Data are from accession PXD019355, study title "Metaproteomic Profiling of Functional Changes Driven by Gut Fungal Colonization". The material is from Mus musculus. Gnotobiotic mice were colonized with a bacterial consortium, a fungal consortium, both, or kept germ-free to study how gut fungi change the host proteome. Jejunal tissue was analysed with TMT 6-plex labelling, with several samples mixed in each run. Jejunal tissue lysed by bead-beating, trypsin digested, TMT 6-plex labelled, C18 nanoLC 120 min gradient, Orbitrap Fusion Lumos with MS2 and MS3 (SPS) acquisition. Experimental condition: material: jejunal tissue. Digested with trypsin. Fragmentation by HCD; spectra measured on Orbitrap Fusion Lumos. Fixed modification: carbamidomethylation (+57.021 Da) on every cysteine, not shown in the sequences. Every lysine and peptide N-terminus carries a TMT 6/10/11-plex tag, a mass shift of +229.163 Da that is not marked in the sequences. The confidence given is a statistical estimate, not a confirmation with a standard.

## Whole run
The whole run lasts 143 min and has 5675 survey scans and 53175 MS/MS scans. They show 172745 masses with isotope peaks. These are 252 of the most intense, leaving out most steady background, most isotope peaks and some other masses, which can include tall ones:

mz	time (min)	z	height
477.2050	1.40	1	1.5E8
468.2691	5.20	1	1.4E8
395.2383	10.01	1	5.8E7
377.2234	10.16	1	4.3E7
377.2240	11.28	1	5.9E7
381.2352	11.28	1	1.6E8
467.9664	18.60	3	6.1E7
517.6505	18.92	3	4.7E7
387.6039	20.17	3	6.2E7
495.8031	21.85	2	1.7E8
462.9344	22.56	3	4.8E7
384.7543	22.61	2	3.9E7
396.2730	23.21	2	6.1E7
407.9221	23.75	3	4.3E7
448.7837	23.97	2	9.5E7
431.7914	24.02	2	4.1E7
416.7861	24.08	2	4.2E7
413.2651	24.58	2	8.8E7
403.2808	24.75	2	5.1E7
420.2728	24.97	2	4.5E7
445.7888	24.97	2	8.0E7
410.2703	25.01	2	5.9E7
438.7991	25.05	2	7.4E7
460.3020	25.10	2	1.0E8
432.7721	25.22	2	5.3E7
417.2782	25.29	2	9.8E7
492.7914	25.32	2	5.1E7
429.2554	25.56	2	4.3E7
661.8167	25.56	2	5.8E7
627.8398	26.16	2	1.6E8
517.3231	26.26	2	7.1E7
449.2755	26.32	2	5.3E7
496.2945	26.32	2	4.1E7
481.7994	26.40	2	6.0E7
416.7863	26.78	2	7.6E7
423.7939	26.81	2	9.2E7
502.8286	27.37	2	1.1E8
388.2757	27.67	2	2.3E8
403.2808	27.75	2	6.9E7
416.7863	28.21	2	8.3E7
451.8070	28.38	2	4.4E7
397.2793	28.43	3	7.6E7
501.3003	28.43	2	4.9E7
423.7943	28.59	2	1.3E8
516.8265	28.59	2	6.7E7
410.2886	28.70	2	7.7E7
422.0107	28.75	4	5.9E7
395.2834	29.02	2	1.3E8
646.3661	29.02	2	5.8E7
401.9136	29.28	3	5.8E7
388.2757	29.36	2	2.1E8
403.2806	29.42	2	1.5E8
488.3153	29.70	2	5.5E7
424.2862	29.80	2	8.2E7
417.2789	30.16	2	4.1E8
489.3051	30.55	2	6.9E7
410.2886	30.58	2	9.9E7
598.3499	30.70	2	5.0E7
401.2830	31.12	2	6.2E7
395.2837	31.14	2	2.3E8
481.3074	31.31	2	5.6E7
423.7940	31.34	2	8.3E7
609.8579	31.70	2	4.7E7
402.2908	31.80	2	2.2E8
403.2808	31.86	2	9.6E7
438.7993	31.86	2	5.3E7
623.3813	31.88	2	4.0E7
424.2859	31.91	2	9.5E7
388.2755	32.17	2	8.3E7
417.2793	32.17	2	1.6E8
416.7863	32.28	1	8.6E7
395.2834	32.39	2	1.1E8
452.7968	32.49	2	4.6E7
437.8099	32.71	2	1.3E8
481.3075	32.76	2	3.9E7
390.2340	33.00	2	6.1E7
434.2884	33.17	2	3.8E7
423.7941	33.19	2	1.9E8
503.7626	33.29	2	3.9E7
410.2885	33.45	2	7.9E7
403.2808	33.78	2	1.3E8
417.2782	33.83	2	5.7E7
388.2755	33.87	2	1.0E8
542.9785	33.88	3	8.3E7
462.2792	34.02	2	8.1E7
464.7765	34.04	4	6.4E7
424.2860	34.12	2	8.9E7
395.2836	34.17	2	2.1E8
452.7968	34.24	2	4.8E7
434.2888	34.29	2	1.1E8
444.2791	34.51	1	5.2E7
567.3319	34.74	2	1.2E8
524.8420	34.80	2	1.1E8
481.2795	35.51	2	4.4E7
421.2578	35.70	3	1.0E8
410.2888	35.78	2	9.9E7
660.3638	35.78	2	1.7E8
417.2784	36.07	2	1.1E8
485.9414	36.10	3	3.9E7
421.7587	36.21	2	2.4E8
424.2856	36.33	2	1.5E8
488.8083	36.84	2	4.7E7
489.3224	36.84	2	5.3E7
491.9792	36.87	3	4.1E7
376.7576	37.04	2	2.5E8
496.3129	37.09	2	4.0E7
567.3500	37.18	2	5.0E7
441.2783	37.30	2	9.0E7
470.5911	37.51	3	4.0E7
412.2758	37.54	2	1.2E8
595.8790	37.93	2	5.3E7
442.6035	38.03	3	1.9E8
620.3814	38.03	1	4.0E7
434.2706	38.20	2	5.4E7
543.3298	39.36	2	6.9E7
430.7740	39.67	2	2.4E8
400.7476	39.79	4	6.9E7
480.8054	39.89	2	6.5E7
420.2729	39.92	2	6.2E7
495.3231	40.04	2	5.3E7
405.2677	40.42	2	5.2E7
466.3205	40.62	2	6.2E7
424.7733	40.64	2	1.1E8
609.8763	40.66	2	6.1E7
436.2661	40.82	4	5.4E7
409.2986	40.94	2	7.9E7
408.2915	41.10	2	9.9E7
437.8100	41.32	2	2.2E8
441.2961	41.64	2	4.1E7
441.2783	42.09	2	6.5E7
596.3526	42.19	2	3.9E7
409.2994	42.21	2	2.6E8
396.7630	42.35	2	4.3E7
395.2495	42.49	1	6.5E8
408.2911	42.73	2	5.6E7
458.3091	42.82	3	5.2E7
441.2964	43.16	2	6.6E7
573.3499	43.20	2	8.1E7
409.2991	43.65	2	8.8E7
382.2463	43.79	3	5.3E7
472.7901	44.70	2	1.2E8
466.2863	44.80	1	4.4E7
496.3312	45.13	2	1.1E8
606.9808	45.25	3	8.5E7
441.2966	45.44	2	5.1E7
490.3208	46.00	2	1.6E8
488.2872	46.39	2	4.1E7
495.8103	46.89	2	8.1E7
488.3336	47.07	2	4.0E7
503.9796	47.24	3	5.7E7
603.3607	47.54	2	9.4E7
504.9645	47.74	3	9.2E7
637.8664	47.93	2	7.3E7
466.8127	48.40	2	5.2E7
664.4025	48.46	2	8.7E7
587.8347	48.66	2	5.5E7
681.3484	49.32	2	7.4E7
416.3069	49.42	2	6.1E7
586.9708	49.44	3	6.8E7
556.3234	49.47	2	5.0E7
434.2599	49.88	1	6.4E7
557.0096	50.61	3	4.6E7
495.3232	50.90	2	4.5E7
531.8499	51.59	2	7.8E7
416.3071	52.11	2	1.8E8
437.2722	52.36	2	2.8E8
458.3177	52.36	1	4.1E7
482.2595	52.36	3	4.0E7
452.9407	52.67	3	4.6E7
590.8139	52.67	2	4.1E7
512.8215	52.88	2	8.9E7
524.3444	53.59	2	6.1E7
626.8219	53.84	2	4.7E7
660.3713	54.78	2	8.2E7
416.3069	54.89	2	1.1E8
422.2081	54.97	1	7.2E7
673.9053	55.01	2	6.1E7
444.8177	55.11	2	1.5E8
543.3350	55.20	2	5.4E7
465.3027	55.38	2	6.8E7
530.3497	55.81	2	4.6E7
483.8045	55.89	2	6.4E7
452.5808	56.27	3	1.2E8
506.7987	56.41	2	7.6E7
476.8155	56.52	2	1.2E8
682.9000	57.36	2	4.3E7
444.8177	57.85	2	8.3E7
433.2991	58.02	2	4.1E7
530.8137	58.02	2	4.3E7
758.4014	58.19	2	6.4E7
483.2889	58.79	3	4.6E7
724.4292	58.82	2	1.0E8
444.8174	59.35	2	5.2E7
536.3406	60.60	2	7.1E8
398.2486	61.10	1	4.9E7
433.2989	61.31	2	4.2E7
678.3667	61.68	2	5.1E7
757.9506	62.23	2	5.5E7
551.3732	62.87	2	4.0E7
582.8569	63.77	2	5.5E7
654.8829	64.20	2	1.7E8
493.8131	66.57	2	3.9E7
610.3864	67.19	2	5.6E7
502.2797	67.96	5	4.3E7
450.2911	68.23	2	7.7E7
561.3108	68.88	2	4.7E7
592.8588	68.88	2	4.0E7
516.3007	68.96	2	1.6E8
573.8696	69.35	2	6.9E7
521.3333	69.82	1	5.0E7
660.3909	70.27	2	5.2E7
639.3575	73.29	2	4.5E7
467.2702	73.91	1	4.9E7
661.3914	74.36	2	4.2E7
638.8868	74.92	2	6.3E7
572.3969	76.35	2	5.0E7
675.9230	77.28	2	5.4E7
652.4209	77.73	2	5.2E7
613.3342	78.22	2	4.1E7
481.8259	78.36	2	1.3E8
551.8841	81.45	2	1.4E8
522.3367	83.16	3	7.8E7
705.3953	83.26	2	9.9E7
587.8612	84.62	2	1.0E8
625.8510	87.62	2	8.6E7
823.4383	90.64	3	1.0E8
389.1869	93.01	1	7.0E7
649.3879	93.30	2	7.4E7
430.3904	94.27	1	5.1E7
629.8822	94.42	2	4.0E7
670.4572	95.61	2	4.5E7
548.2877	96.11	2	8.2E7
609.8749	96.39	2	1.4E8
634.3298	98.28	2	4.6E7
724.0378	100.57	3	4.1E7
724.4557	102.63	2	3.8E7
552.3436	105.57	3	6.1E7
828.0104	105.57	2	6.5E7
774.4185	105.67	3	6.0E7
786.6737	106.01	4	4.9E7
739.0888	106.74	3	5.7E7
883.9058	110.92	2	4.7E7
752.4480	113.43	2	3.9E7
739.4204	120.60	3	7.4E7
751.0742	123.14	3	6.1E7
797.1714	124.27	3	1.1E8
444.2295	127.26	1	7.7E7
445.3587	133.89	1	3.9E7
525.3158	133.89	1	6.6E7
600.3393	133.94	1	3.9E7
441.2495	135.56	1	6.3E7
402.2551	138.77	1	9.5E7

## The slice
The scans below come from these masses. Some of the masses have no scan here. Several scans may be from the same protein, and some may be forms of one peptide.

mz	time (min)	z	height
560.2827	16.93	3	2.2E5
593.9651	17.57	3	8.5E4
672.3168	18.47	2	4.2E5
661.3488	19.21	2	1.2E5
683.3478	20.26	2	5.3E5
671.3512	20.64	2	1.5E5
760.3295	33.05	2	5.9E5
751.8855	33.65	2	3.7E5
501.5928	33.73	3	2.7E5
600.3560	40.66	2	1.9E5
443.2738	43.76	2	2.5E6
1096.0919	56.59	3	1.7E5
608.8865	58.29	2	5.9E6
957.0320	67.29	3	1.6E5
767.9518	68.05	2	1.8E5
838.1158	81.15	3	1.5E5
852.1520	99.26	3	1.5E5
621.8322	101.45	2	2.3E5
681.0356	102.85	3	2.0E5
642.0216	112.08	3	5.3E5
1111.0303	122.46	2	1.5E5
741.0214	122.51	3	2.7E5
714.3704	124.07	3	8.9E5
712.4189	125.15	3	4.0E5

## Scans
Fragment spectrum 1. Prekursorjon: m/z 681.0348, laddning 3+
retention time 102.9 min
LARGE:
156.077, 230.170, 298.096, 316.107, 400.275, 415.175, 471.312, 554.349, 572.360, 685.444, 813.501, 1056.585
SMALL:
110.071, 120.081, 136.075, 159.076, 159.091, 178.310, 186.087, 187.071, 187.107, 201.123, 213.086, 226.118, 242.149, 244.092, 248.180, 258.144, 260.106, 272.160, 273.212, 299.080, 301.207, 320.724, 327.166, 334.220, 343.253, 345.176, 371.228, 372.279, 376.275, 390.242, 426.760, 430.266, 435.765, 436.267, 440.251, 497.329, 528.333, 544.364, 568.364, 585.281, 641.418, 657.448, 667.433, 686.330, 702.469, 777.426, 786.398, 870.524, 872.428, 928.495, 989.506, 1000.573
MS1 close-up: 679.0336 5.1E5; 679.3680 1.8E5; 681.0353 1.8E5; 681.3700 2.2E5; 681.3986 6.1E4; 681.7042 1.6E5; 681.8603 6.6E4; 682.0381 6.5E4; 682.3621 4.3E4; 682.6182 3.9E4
Peak labels: 110.071 -> immonium H | 156.077 -> y1+ | 159.076 -> int(TG) | 186.087 -> int(QG) | 187.071 -> int(GE) | 187.107 -> int(SV) | 201.123 -> int(LS) | 230.170 -> cleaved tag | 242.149 -> int(LQ) | 244.092 -> int(GEG) | 258.144 -> int(GLS) | 260.106 -> int(VC) | 272.160 -> int(VAT) | 273.212 -> a1+ | 298.096 -> y2-H2O+ | 301.207 -> b1+ | 316.107 -> y2+ | 345.176 -> int(SVTG) | 371.228 -> int(VTGI) | 372.279 -> a2+ | 400.275 -> b2+ | 415.175 -> y3+ | 471.312 -> b3+ | 544.364 -> a4+ | 554.349 -> b4-H2O+ | 572.360 -> b4+ | 585.281 -> y5+ | 657.448 -> a5+ | 667.433 -> b5-H2O+ | 685.444 -> b5+ | 686.330 -> y6+ | 813.501 -> b6+ | 870.524 -> b7+ | 872.428 -> y8+ | 1056.585 -> b9+
Leading candidate: AVATLQGEGLSVTGIVCH, 99%
Protein: Dehydrogenase/reductase SDR family member 4 (Dhrs4, Q99LB2)

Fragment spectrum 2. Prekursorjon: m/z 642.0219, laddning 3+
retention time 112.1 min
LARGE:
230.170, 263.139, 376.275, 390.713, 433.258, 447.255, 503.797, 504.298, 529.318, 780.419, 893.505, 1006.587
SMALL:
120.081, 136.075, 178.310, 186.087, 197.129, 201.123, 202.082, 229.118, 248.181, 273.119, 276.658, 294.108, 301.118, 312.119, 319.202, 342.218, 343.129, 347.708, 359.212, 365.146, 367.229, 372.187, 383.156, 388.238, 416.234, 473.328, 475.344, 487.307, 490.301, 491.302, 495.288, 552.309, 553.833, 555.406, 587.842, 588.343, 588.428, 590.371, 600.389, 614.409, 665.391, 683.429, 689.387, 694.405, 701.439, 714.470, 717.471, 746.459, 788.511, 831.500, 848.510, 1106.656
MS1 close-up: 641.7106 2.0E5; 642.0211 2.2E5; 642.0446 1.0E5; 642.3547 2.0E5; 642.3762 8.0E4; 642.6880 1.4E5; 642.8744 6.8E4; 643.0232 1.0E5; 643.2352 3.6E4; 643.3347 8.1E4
Peak labels: 120.081 -> immonium F | 186.087 -> int(QG) | 201.123 -> int(ID-CO) | 202.082 -> int(SN) | 229.118 -> int(ID) | 230.170 -> cleaved tag | 263.139 -> y2+ | 273.119 -> int(SNA) | 276.658 -> b3++ | 367.229 -> b1+ | 372.187 -> int(VSNA) | 390.713 -> b5++ | 447.255 -> b6++ | 495.288 -> b2+ | 503.797 -> b7++ | 552.309 -> b3+ | 587.842 -> b9-H2O++ | 665.391 -> b4+ | 689.387 -> b11++ | 780.419 -> b5+ | 893.505 -> b6+ | 1006.587 -> b7+
Leading candidate: HQGIDILVSNAAVNPF, 99%
Protein: Dehydrogenase/reductase SDR family member 4 (Dhrs4, Q99LB2)

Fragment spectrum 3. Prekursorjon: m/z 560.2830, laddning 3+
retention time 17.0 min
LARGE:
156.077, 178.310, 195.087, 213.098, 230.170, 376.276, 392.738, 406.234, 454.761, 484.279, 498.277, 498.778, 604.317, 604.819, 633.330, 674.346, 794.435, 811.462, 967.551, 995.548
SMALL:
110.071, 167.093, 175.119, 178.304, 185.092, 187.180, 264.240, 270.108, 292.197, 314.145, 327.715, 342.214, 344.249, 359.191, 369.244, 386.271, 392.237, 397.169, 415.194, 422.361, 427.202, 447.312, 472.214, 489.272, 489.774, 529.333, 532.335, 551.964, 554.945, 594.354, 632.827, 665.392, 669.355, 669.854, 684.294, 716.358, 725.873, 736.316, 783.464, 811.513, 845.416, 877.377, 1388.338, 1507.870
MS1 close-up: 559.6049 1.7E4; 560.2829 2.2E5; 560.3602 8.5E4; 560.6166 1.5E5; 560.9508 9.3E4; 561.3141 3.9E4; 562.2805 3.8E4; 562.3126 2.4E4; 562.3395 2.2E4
Peak labels: 110.071 -> immonium H | 156.077 -> y1+ | 185.092 -> int(PS) | 195.087 -> y2-H2O+ | 213.098 -> y2+ | 230.170 -> cleaved tag | 270.108 -> int(PDG) | 314.145 -> y3+ | 386.271 -> b1+ | 397.169 -> int(PSPD) | 406.234 -> b6++ | 415.194 -> y4+ | 454.761 -> b7++ | 472.214 -> y5+ | 489.272 -> b8-H2O++ | 498.277 -> b8++ | 594.354 -> b4-NH3+ | 604.317 -> b10++ | 604.819 -> b10++ 13C | 632.827 -> b11++ | 665.392 -> b5-NH3+ | 674.346 -> b12-H2O++ | 684.294 -> y7+ | 783.464 -> a6+ | 794.435 -> b6-NH3+ | 811.462 -> b6+ | 967.551 -> a8+ | 995.548 -> b8+
Leading candidate: RPGAAEPSPDGTTGH, 99%
Protein: Fibronectin (Fn1, P11276)

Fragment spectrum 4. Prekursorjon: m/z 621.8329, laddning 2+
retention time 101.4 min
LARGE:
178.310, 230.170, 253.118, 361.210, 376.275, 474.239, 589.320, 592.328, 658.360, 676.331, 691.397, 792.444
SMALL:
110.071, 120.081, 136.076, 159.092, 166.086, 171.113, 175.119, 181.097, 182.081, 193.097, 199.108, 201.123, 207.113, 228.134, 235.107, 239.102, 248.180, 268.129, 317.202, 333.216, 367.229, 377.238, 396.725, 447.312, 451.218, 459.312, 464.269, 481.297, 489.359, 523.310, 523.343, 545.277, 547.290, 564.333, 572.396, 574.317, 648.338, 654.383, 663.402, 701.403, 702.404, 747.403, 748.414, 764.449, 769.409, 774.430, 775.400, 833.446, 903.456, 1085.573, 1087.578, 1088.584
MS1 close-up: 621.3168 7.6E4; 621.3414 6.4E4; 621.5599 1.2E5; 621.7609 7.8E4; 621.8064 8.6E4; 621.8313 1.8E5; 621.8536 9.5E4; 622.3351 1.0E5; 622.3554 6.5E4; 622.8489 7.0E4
Peak labels: 120.081 -> immonium F | 166.086 -> y1+ | 230.170 -> cleaved tag | 235.107 -> y2-H2O+ | 253.118 -> y2+ | 377.238 -> b1+ | 451.218 -> y4+ | 464.269 -> b2+ | 564.333 -> a3+ | 574.317 -> b3-H2O+ | 592.328 -> b3+ | 663.402 -> a4+ | 691.397 -> b4+ | 764.449 -> a5+ | 774.430 -> b5-H2O+ | 792.444 -> b5+
Leading candidate: FSQVTPTSF, 99%
Protein: Fibronectin (Fn1, P11276)

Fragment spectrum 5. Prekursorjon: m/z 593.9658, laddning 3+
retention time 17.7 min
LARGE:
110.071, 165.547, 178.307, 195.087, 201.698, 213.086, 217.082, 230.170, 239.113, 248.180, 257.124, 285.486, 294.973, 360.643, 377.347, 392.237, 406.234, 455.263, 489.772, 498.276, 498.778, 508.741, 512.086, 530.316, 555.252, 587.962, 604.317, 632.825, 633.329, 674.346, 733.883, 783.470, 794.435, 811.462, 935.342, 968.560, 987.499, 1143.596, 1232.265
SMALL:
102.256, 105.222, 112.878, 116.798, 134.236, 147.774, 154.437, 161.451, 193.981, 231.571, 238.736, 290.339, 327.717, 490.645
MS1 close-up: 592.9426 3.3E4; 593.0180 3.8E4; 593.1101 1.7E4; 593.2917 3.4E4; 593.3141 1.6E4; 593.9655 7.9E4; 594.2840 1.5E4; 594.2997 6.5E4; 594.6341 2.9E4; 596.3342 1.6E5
Against scan 3, this peptide measures about 101.05 Da heavier. The peaks in common include scan 3's b6+, b6++, b8++, b10++ and b11++. Shifted by that mass: that scan's y1+ to 257.124 (y2+ here).
Peak labels: 110.071 -> immonium H | 230.170 -> cleaved tag | 239.113 -> y2-H2O+ | 257.124 -> y2+ | 406.234 -> b6++ | 498.276 -> b8++ | 555.252 -> y6-H2O+ | 587.962 -> precursor-H2O+++ | 604.317 -> b10++ | 632.825 -> b11++ | 674.346 -> b12-H2O++ | 733.883 -> b13++ | 783.470 -> a6+ | 794.435 -> b6-NH3+ | 811.462 -> b6+
Leading candidate: RPGAAEPSPDGTTGHT, 85%
Protein: Fibronectin (Fn1, P11276)

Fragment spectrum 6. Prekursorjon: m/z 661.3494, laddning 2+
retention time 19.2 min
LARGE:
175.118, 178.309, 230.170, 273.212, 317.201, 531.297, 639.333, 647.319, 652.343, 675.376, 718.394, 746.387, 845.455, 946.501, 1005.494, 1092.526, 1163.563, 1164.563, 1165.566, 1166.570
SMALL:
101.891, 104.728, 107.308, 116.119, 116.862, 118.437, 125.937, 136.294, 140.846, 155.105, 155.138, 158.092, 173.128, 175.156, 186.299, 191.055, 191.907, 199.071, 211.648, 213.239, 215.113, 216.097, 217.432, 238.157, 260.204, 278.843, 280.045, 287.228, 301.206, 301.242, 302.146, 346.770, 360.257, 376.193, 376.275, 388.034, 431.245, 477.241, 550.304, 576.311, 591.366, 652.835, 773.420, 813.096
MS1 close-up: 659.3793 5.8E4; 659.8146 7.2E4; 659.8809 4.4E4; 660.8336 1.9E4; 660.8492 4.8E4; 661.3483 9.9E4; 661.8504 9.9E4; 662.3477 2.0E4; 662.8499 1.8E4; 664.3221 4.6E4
Peak labels: 158.092 -> y1-NH3+ | 175.118 -> y1+ | 215.113 -> y2-NH3+ | 230.170 -> cleaved tag | 302.146 -> y3-NH3+ | 317.201 -> b1+ | 376.193 -> y4+ | 431.245 -> b2+ | 477.241 -> y5+ | 576.311 -> y6+ | 647.319 -> b4+ | 652.343 -> precursor-H2O++ | 652.835 -> precursor-NH3++ | 675.376 -> y7+ | 718.394 -> a5+ | 746.387 -> b5+ | 845.455 -> b6+ | 946.501 -> b7+ | 1005.494 -> y10+
Leading candidate: SNSEVVTGSGR, 99%
Protein: Cytoplasmic FMR1-interacting protein 1 (Cyfip1, Q7TMB8)

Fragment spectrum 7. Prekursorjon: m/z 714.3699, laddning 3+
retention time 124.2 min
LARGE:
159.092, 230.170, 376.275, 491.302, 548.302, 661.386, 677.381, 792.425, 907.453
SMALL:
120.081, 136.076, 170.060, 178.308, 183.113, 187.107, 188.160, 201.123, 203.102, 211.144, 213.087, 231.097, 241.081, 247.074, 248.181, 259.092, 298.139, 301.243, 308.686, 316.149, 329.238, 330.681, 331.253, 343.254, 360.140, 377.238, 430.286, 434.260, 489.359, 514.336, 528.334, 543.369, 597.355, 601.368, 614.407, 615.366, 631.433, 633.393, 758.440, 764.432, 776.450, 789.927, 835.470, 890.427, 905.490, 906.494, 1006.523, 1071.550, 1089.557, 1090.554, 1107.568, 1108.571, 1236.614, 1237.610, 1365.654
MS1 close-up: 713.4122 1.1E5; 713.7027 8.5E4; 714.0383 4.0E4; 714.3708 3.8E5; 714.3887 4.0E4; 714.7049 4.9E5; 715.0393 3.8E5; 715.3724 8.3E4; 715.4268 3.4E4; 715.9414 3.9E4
Peak labels: 120.081 -> immonium F | 159.092 -> immonium W | 183.113 -> int(VT-H2O) | 201.123 -> int(VT) | 203.102 -> int(TE-CO) | 213.087 -> int(TE-H2O) | 230.170 -> cleaved tag | 231.097 -> int(TE) | 241.081 -> int(EE-H2O) | 247.074 -> int(MD) | 259.092 -> int(EE) | 298.139 -> int(DVT-H2O) | 316.149 -> int(DVT) | 330.681 -> y3-NH3++ | 360.140 -> int(TEE) | 376.275 -> y1+ | 377.238 -> b1+ | 434.260 -> b2+ | 491.302 -> y2+ | 548.302 -> b3+ | 633.393 -> a4+ | 661.386 -> b4+ | 677.381 -> y3+ | 758.440 -> y4-H2O+ | 764.432 -> a5+ | 776.450 -> y4+ | 792.425 -> b5+ | 890.427 -> b6-NH3+ | 905.490 -> y5+ | 906.494 -> y5+ 13C | 907.453 -> b6+ | 1006.523 -> b7+ | 1089.557 -> b8-H2O+ | 1090.554 -> b8-H2O+ 13C | 1107.568 -> b8+ | 1108.571 -> b8+ 13C | 1236.614 -> b9+ | 1237.610 -> b9+ 13C | 1365.654 -> b10+
Leading candidate: FGNLMDVTEEVWDK, 99%
Protein: Dehydrogenase/reductase SDR family member 4 (Dhrs4, Q99LB2)

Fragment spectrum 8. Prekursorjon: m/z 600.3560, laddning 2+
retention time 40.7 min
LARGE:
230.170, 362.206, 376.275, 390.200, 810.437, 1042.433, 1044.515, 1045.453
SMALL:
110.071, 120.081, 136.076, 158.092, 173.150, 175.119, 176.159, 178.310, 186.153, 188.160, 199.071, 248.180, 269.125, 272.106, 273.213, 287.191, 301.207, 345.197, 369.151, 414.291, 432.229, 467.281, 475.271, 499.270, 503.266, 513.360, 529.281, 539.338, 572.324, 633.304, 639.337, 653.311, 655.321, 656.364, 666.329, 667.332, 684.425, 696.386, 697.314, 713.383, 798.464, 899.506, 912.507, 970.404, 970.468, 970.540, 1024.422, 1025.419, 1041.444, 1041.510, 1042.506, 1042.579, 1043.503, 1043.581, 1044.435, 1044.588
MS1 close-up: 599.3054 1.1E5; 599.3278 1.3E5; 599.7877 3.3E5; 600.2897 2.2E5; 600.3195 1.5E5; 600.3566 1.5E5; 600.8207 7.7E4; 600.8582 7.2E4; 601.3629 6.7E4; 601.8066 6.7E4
Peak labels: 158.092 -> y1-NH3+ | 175.119 -> y1+ | 230.170 -> cleaved tag | 273.213 -> a1+ | 301.207 -> b1+ | 414.291 -> b2+ | 513.360 -> b3+ | 684.425 -> b5+ | 798.464 -> b6+ | 899.506 -> y8+ | 912.507 -> b7+
Leading candidate: ALVNGNNIR, 85%
Protein: AP-1 complex subunit gamma-1 (Ap1g1, P22892)

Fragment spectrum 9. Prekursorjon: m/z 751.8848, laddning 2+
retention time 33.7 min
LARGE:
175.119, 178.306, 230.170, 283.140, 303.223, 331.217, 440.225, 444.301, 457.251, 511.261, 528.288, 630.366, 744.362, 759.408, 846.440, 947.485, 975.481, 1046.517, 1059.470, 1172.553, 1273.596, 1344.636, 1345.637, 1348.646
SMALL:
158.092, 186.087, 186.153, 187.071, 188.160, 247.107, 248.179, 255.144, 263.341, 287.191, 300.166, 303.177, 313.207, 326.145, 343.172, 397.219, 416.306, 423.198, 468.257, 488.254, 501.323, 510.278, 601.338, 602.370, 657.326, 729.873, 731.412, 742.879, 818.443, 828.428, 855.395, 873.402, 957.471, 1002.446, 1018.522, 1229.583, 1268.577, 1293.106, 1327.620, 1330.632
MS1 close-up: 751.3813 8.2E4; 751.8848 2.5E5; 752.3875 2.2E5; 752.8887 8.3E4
Peak labels: 158.092 -> y1-NH3+ | 175.119 -> y1+ | 186.087 -> int(GQ) | 187.071 -> int(GE) | 230.170 -> cleaved tag | 283.140 -> int(PGQ) | 303.177 -> y2+ | 303.223 -> a1+ | 331.217 -> b1+ | 343.172 -> y3-NH3+ | 416.306 -> a2+ | 440.225 -> y4-NH3+ | 444.301 -> b2+ | 457.251 -> y4+ | 501.323 -> b3+ | 511.261 -> y5-NH3+ | 528.288 -> y5+ | 602.370 -> a4+ | 630.366 -> b4+ | 657.326 -> y6+ | 731.412 -> a5+ | 742.879 -> precursor-H2O++ | 744.362 -> y7+ | 759.408 -> b5+ | 818.443 -> a6+ | 828.428 -> b6-H2O+ | 846.440 -> b6+ | 855.395 -> y8-H2O+ | 873.402 -> y8+ | 947.485 -> a7+ | 957.471 -> b7-H2O+ | 975.481 -> b7+ | 1002.446 -> y9+ | 1018.522 -> a8+ | 1046.517 -> b8+ | 1059.470 -> y10+ | 1172.553 -> y11+
Leading candidate: TLGEESEAPGQR, 99%
Protein: Eukaryotic translation initiation factor 4 gamma 1 (Eif4g1, Q6NZJ6)

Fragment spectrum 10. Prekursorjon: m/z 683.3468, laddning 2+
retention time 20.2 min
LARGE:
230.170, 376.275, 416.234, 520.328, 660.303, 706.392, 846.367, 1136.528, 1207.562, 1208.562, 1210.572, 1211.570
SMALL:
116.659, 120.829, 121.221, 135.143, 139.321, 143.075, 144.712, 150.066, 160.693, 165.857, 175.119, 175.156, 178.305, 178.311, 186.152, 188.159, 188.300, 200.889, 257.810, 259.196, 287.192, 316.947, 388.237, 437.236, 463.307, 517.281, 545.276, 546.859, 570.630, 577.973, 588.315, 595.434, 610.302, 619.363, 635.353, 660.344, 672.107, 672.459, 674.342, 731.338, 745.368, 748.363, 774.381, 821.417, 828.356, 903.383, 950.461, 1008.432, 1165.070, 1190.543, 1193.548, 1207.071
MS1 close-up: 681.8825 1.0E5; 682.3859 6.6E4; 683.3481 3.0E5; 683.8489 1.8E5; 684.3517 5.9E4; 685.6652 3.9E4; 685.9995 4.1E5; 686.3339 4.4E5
Peak labels: 230.170 -> cleaved tag | 259.196 -> a1+ | 287.192 -> b1+ | 376.275 -> y1+ | 388.237 -> a2+ | 416.234 -> b2+ | 463.307 -> y2+ | 517.281 -> a3+ | 520.328 -> y3+ | 545.276 -> b3+ | 635.353 -> y4+ | 660.303 -> b4+ | 674.342 -> precursor-H2O++ | 706.392 -> y5+ | 731.338 -> b5+ | 821.417 -> y6+ | 828.356 -> b6-H2O+ | 846.367 -> b6+ | 903.383 -> b7+ | 950.461 -> y7+
Leading candidate: GEEDADGSK, 99%
Protein: Eukaryotic translation initiation factor 4 gamma 1 (Eif4g1, Q6NZJ6)

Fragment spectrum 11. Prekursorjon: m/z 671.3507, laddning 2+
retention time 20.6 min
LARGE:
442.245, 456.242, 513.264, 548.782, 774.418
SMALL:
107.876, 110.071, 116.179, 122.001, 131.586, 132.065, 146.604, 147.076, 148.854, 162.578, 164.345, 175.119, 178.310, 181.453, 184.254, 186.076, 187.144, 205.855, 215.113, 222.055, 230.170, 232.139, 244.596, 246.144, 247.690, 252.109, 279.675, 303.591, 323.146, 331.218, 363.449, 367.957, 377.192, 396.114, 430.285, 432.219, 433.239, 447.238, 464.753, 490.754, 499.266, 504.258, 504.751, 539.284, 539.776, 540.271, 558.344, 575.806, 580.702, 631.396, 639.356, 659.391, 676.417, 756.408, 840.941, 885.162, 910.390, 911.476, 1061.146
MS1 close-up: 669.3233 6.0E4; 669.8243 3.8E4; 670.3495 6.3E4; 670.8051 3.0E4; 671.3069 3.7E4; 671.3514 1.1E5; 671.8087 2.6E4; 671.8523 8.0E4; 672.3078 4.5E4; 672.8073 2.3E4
Peak labels: 110.071 -> immonium H | 147.076 -> y1+ | 230.170 -> cleaved tag | 246.144 -> y2+ | 252.109 -> int(HN) | 323.146 -> int(HNA) | 331.218 -> b1+ | 430.285 -> b2+ | 447.238 -> b6-H2O++ | 456.242 -> b6++ | 504.258 -> b7-H2O++ | 504.751 -> b7-NH3++ | 513.264 -> b7++ | 539.776 -> b8-H2O++ | 540.271 -> b8-NH3++ | 548.782 -> b8++ | 558.344 -> b3+ | 631.396 -> a4+ | 659.391 -> b4+ | 756.408 -> b5-H2O+ | 774.418 -> b5+ | 911.476 -> b6+
Leading candidate: TVQTDHNAVQ, 99%
Protein: AP-1 complex subunit gamma-1 (Ap1g1, P22892)

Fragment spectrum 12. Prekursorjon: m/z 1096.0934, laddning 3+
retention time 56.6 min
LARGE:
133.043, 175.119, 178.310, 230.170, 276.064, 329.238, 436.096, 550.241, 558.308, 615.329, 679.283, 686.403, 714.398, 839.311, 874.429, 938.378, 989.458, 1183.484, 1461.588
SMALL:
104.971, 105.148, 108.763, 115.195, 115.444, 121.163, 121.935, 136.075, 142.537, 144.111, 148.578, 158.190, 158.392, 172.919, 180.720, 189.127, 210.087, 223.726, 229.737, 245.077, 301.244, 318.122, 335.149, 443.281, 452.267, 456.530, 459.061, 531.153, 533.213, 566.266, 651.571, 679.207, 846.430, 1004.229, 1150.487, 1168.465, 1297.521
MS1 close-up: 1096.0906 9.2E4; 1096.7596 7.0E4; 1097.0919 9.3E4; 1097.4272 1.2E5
Peak labels: 133.043 -> immonium C(cam) | 136.075 -> immonium Y | 175.119 -> y1+ | 210.087 -> y3-NH3++ | 230.170 -> cleaved tag | 245.077 -> int(DE) | 276.064 -> int(CD) | 301.244 -> a1+ | 318.122 -> y2-NH3+ | 329.238 -> b1+ | 335.149 -> y2+ | 436.096 -> int(CDC) | 443.281 -> b2+ | 533.213 -> y4-NH3+ | 550.241 -> y4+ | 558.308 -> b3+ | 615.329 -> b4+ | 679.283 -> y5+ | 686.403 -> a5+ | 714.398 -> b5+ | 839.311 -> y6+ | 846.430 -> a6+ | 874.429 -> b6+ | 938.378 -> y7+ | 989.458 -> b7+ | 1183.484 -> y10+ | 1297.521 -> y11+
Leading candidate: VNDGVCDCCDGTDEYNSGTVCENTCR, 99%
Protein: Glucosidase 2 subunit beta (Prkcsh, O08795)

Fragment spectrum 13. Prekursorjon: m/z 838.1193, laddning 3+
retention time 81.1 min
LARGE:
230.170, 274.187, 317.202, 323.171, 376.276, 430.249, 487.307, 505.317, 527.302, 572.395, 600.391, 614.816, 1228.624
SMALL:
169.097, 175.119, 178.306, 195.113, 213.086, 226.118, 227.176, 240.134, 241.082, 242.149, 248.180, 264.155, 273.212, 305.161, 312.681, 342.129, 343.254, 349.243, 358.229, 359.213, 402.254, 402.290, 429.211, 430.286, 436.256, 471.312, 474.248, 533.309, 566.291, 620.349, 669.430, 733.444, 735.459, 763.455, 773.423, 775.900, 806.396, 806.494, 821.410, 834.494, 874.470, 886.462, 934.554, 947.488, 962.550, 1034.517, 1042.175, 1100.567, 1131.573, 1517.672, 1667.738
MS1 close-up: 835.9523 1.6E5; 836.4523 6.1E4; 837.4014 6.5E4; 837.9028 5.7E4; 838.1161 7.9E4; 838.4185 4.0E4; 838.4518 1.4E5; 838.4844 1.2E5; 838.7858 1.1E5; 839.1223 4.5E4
Peak labels: 230.170 -> cleaved tag | 323.171 -> int(QPP) | 359.213 -> b1+ | 376.276 -> y1+ | 402.254 -> a2+ | 430.249 -> b2+ | 436.256 -> int(PPLQ) | 474.248 -> y6++ | 487.307 -> y2-H2O+ | 505.317 -> y2+ | 527.302 -> b3+ | 533.309 -> int(PPPLQ) | 566.291 -> y8++ | 614.816 -> y9++ | 620.349 -> y3+ | 775.900 -> y12++ | 806.494 -> a6+ | 834.494 -> b6+ | 934.554 -> a7+ | 947.488 -> y6+ | 962.550 -> b7+ | 1034.517 -> y7+ | 1131.573 -> y8+ | 1228.624 -> y9+
Leading candidate: EAPPPLQPPQPPSPTEDEK, 99%
Protein: Glucosidase 2 subunit beta (Prkcsh, O08795)

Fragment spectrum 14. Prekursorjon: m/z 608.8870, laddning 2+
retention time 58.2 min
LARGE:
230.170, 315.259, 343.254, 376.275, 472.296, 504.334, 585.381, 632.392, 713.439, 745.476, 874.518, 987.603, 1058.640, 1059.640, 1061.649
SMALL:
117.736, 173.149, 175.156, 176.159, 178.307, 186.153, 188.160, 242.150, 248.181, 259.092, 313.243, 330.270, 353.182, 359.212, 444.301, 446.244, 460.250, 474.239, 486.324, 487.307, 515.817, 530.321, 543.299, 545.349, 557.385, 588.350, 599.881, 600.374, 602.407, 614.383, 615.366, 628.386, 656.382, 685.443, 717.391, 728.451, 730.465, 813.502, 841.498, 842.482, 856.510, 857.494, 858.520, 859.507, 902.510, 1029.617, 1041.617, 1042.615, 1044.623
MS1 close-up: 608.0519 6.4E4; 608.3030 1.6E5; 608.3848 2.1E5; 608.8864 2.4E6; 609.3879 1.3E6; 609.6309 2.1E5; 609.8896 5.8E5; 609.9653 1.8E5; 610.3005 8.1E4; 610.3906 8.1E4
Peak labels: 230.170 -> cleaved tag | 242.150 -> int(LQ) | 315.259 -> a1+ | 343.254 -> b1+ | 376.275 -> y1+ | 444.301 -> a2+ | 472.296 -> b2+ | 486.324 -> y3-H2O+ | 487.307 -> y3-NH3+ | 504.334 -> y3+ | 557.385 -> a3+ | 585.381 -> b3+ | 599.881 -> precursor-H2O++ | 600.374 -> precursor-NH3++ | 614.383 -> y4-H2O+ | 615.366 -> y4-NH3+ | 632.392 -> y4+ | 685.443 -> a4+ | 713.439 -> b4+ | 728.451 -> y5-NH3+ | 745.476 -> y5+ | 813.502 -> a6+ | 841.498 -> b6+ | 856.510 -> y6-H2O+ | 857.494 -> y6-NH3+ | 874.518 -> y6+
Leading candidate: LELQAGK, 98%
Protein: Glucosidase 2 subunit beta (Prkcsh, O08795)

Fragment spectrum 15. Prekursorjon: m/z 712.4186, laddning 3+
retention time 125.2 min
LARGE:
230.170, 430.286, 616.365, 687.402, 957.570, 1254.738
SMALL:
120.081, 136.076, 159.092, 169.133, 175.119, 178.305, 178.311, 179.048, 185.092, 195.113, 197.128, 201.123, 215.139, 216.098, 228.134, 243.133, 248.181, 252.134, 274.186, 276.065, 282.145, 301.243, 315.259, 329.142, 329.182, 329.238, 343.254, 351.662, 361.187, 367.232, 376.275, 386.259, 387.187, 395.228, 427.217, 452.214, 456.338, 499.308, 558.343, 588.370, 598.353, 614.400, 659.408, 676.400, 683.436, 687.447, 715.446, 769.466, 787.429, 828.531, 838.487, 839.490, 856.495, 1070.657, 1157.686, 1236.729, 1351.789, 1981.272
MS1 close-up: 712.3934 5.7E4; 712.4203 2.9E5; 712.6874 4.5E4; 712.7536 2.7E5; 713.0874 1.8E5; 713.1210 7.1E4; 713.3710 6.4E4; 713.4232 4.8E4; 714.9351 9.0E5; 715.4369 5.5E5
Peak labels: 159.092 -> immonium W | 175.119 -> y1+ | 185.092 -> int(PS) | 195.113 -> int(PP) | 197.128 -> int(LT-H2O) | 201.123 -> int(SI) | 215.139 -> int(LT) | 216.098 -> int(TN) | 228.134 -> int(NL) | 230.170 -> cleaved tag | 243.133 -> int(IE) | 274.186 -> y2+ | 282.145 -> int(PPS) | 301.243 -> a1+ | 329.182 -> int(LTN) | 329.238 -> b1+ | 395.228 -> int(PPSI) | 427.217 -> int(PSIE) | 430.286 -> b2+ | 588.370 -> a3+ | 598.353 -> b3-H2O+ | 614.400 -> y5+ | 616.365 -> b3+ | 659.408 -> a4+ | 676.400 -> y12++ | 687.402 -> b4+ | 715.446 -> y6+ | 828.531 -> y7+ | 957.570 -> y8+ | 1070.657 -> y9+ | 1157.686 -> y10+ | 1236.729 -> y11-H2O+ | 1254.738 -> y11+ | 1351.789 -> y12+
Leading candidate: VTWAPPPSIELTNLLVR, 99%
Protein: Fibronectin (Fn1, P11276)

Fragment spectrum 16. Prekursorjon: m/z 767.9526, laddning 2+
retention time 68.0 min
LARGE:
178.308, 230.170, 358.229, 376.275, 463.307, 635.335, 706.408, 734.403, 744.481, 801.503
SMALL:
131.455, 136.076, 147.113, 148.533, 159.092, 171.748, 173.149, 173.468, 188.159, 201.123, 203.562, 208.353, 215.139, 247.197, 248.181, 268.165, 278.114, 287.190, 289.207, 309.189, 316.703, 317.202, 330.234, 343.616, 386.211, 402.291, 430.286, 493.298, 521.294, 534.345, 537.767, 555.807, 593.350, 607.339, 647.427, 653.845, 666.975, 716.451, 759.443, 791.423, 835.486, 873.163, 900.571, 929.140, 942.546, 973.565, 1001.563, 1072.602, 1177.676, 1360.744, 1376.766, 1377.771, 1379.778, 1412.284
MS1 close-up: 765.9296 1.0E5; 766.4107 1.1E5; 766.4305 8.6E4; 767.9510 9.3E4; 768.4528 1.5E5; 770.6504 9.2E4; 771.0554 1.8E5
Peak labels: 136.076 -> immonium Y | 230.170 -> cleaved tag | 268.165 -> int(GPL) | 278.114 -> int(YN) | 330.234 -> a1+ | 358.229 -> b1+ | 376.275 -> y1+ | 463.307 -> y2+ | 493.298 -> a2+ | 521.294 -> b2+ | 534.345 -> y3+ | 607.339 -> a3+ | 635.335 -> b3+ | 647.427 -> y4+ | 706.408 -> a4+ | 734.403 -> b4+ | 744.481 -> y5+ | 759.443 -> precursor-NH3++ | 791.423 -> b5+ | 801.503 -> y6+ | 900.571 -> y7+ | 973.565 -> a7+ | 1001.563 -> b7+ | 1072.602 -> b8+ | 1177.676 -> y9+
Leading candidate: QYNVGPLASK, 99%
Protein: Fibronectin (Fn1, P11276)

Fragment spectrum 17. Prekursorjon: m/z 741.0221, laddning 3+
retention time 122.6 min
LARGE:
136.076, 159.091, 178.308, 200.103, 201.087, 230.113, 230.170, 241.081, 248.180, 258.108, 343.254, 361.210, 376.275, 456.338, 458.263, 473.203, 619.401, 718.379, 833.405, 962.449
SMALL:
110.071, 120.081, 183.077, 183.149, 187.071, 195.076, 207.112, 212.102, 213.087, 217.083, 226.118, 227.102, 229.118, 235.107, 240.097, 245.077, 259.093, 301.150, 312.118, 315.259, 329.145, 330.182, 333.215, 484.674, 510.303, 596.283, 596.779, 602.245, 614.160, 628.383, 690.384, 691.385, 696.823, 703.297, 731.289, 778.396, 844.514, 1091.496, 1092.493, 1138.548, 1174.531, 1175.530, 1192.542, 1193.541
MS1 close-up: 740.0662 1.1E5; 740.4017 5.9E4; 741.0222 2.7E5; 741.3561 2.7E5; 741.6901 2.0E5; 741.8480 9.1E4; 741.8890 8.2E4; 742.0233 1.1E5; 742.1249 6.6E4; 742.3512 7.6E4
Peak labels: 136.076 -> immonium Y | 201.087 -> y2-H2O+ | 230.170 -> cleaved tag | 258.108 -> int(DAA) | 301.150 -> int(TQA) | 329.145 -> y3-H2O+ | 333.215 -> a1+ | 361.210 -> b1+ | 458.263 -> b2+ | 473.203 -> int(PPYD) | 602.245 -> int(PPYDE) | 690.384 -> a4+ | 718.379 -> b4+ | 731.289 -> int(PPYDEE) | 833.405 -> b5+ | 962.449 -> b6+ | 1091.496 -> b7+ | 1092.493 -> b7+ 13C | 1174.531 -> b8-H2O+ | 1175.530 -> b8-H2O+ 13C | 1192.542 -> b8+ | 1193.541 -> b8+ 13C
Leading candidate: MPPYDEETQAIIDAAQEA, 90%
Protein: Glucosidase 2 subunit beta (Prkcsh, O08795)

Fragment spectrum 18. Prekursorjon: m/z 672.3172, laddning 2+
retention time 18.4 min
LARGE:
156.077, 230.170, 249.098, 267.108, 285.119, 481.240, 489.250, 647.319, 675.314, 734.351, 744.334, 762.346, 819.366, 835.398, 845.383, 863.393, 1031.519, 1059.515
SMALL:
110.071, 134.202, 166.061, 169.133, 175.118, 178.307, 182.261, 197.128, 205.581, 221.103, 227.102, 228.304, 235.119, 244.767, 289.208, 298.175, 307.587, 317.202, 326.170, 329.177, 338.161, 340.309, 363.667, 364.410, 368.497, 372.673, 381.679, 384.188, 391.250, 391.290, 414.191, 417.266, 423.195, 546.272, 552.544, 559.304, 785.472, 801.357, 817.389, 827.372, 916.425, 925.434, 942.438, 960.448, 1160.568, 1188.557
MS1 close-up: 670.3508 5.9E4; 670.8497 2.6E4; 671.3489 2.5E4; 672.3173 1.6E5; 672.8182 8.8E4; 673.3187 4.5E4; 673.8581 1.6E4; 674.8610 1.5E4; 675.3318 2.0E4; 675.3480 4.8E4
Peak labels: 110.071 -> immonium H | 156.077 -> y1+ | 169.133 -> int(PV-CO) | 197.128 -> int(PV) | 230.170 -> cleaved tag | 267.108 -> y2-H2O+ | 285.119 -> y2+ | 289.208 -> a1+ | 298.175 -> int(TPV) | 317.202 -> b1+ | 326.170 -> int(PVE) | 384.188 -> y3+ | 481.240 -> y4+ | 489.250 -> b3+ | 546.272 -> b4+ | 647.319 -> a5+ | 675.314 -> b5+ | 734.351 -> a6+ | 744.334 -> b6-H2O+ | 762.346 -> b6+ | 835.398 -> a7+ | 845.383 -> b7-H2O+ | 863.393 -> b7+ | 942.438 -> b8-H2O+ | 960.448 -> b8+ | 1031.519 -> a9+ | 1059.515 -> b9+ | 1160.568 -> a10+ | 1188.557 -> b10+
Leading candidate: SGDGESTPVEH, 99%
Protein: Cytoplasmic FMR1-interacting protein 1 (Cyfip1, Q7TMB8)

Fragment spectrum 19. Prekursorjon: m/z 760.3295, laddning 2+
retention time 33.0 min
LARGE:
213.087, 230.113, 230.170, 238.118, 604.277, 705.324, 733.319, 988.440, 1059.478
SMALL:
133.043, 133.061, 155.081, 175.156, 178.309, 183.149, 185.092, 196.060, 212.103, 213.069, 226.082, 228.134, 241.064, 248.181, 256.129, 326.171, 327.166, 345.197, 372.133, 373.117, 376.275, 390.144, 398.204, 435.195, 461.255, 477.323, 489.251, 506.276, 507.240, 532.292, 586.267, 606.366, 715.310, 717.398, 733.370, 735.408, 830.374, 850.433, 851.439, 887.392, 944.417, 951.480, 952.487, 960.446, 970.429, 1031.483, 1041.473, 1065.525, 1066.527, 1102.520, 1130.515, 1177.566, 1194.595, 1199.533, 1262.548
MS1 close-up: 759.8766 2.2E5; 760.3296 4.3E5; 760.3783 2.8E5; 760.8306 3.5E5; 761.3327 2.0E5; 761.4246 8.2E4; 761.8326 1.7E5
Peak labels: 133.043 -> immonium C(cam) | 133.061 -> y1+ | 155.081 -> int(PG) | 212.103 -> y2-H2O+ | 213.087 -> y2-NH3+ | 230.113 -> y2+ | 230.170 -> cleaved tag | 238.118 -> int(PGT-H2O) | 256.129 -> int(PGT) | 327.166 -> int(PGTA) | 345.197 -> b1+ | 372.133 -> y3-H2O+ | 373.117 -> y3-NH3+ | 390.144 -> y3+ | 398.204 -> int(PGTAA) | 461.255 -> a3+ | 489.251 -> b3+ | 586.267 -> b4-H2O+ | 604.277 -> b4+ | 705.324 -> a5+ | 715.310 -> b5-H2O+ | 733.319 -> b5+ | 830.374 -> b6+ | 887.392 -> b7+ | 960.446 -> a8+ | 970.429 -> b8-H2O+ | 988.440 -> b8+ | 1031.483 -> a9+ | 1041.473 -> b9-H2O+ | 1059.478 -> b9+ | 1102.520 -> a10+ | 1130.515 -> b10+
Leading candidate: DGSDEPGTAACPN, 99%
Protein: Glucosidase 2 subunit beta (Prkcsh, O08795)

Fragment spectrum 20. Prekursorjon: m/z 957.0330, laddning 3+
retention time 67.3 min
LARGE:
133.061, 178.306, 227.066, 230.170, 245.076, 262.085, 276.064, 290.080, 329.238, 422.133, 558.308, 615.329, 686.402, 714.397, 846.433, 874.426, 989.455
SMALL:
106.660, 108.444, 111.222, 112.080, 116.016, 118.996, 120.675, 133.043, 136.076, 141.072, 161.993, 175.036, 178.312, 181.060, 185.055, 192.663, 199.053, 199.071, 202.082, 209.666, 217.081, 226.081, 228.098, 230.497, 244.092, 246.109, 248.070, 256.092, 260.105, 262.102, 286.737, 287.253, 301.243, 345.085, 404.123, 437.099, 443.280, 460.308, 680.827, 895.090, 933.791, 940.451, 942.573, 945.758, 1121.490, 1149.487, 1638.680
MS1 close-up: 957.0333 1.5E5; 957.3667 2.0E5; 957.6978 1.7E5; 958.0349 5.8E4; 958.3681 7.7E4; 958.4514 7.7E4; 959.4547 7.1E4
Against scan 12, this peptide measures about 417.18 Da lighter. The peaks in common include that scan's b1+, b2+, b3+, b4+, b5+, b6+ and b7+. Shifted by that mass: that scan's y4+ to 133.061 (y1+ here), y5+ to 262.102 (y2+ here), y6+ to 422.133 (y3+ here).
Peak labels: 133.043 -> immonium C(cam) | 133.061 -> y1+ | 136.076 -> immonium Y | 199.071 -> int(TD-H2O) | 202.082 -> int(NS) | 217.081 -> int(TD) | 228.098 -> int(SGT-H2O) | 230.170 -> cleaved tag | 244.092 -> y2-H2O+ | 245.076 -> y2-NH3+ | 246.109 -> int(SGT) | 248.070 -> int(CD-CO) | 260.105 -> int(VC) | 262.085 -> int(CE-CO) | 262.102 -> y2+ | 276.064 -> int(CD) | 290.080 -> int(CE) | 301.243 -> a1+ | 329.238 -> b1+ | 404.123 -> y3-H2O+ | 422.133 -> y3+ | 443.280 -> b2+ | 558.308 -> b3+ | 615.329 -> b4+ | 686.402 -> a5+ | 714.397 -> b5+ | 846.433 -> a6+ | 874.426 -> b6+ | 989.455 -> b7+ | 1121.490 -> a8+ | 1149.487 -> b8+
Leading candidate: VNDGVCDCCDGTDEYNSGTVCEN, 99%
Protein: Glucosidase 2 subunit beta (Prkcsh, O08795)

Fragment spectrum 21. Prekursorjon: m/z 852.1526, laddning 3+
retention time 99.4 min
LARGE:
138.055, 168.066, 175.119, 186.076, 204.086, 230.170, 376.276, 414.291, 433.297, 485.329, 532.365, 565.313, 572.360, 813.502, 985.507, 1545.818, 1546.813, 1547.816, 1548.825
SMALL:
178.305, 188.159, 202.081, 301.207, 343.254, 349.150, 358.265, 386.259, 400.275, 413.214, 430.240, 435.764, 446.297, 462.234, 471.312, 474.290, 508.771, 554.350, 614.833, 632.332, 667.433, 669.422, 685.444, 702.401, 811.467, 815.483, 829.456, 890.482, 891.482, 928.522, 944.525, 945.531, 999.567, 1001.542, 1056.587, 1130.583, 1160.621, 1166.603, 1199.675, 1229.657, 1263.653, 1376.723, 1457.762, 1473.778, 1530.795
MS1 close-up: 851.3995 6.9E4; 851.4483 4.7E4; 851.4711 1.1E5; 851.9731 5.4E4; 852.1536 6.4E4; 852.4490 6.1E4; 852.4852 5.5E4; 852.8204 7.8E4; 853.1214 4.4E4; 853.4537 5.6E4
Compared with scan 1, this peptide measures about 513.35 Da heavier. The peaks in common include scan 1's b1+, b2+, b3+, b4+, b5+, b6+ and b9+. Shifted by that mass: that scan's y1+ to 669.422 (y4+ here), y2+ to 829.456 (y5+ here), y3+ to 928.522 (y6+ here), y6+ to 1199.675 (y9+ here).
Peak labels: 230.170 -> cleaved tag | 301.207 -> b1+ | 358.265 -> y1-H2O+ | 376.276 -> y1+ | 400.275 -> b2+ | 433.297 -> y2+ | 471.312 -> b3+ | 532.365 -> y3+ | 554.350 -> b4-H2O+ | 572.360 -> b4+ | 667.433 -> b5-H2O+ | 669.422 -> y4+ | 685.444 -> b5+ | 813.502 -> b6+ | 829.456 -> y5+ | 928.522 -> y6+ | 999.567 -> b8+ | 1056.587 -> b9+ | 1199.675 -> y9+
Leading candidate: AVATLQGEGLSVTGIVCHVGK, 99%
Protein: Dehydrogenase/reductase SDR family member 4 (Dhrs4, Q99LB2)

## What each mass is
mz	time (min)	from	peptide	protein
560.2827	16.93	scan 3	RPGAAEPSPDGTTGH	Fn1
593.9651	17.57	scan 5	RPGAAEPSPDGTTGHT	Fn1
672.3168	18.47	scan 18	SGDGESTPVEH	Cyfip1
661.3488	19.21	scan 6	SNSEVVTGSGR	Cyfip1
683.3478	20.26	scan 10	GEEDADGSK	Eif4g1
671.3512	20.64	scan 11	TVQTDHNAVQ	Ap1g1
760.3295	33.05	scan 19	DGSDEPGTAACPN	Prkcsh
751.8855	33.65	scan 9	TLGEESEAPGQR	Eif4g1
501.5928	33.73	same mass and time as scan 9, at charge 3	TLGEESEAPGQR	Eif4g1
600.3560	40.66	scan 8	ALVNGNNIR	Ap1g1
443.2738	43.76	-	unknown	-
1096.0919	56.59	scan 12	VNDGVCDCCDGTDEYNSGTVCENTCR	Prkcsh
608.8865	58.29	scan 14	LELQAGK	Prkcsh
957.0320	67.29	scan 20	VNDGVCDCCDGTDEYNSGTVCEN	Prkcsh
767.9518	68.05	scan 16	QYNVGPLASK	Fn1
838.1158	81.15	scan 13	EAPPPLQPPQPPSPTEDEK	Prkcsh
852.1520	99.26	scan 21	AVATLQGEGLSVTGIVCHVGK	Dhrs4
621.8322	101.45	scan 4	FSQVTPTSF	Fn1
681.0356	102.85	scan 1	AVATLQGEGLSVTGIVCH	Dhrs4
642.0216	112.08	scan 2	HQGIDILVSNAAVNPF	Dhrs4
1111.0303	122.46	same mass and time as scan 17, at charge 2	MPPYDEETQAIIDAAQEA	Prkcsh
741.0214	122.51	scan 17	MPPYDEETQAIIDAAQEA	Prkcsh
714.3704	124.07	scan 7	FGNLMDVTEEVWDK	Dhrs4
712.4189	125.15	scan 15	VTWAPPPSIELTNLLVR	Fn1

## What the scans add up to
- Scans 1, 2, 7 and 21: 4 peptides of Dehydrogenase/reductase SDR family member 4 (Dhrs4, Q99LB2). These scans cover residues 73-93 and 108-137 of its 279 residues.
- Scans 3, 4, 5, 15 and 16: 5 peptides of Fibronectin (Fn1, P11276). These scans cover residues 1040-1049, 1375-1391, 1820-1828 and 2425-2440 of its 2477 residues.
- Scans 6 and 18: 2 peptides of Cytoplasmic FMR1-interacting protein 1 (Cyfip1, Q7TMB8). These scans cover residues 367-377 and 1228-1238 of its 1253 residues.
- Scans 8 and 11: 2 peptides of AP-1 complex subunit gamma-1 (Ap1g1, P22892). These scans cover residues 335-344 and 371-379 of its 822 residues.
- Scans 9 and 10: 2 peptides of Eukaryotic translation initiation factor 4 gamma 1 (Eif4g1, Q6NZJ6). These scans cover residues 752-760 and 1425-1436 of its 1600 residues.
- Scans 12, 13, 14, 17, 19 and 20: 6 peptides of Glucosidase 2 subunit beta (Prkcsh, O08795). These scans cover residues 60-72, 92-117, 160-166 and 330-366 of its 521 residues.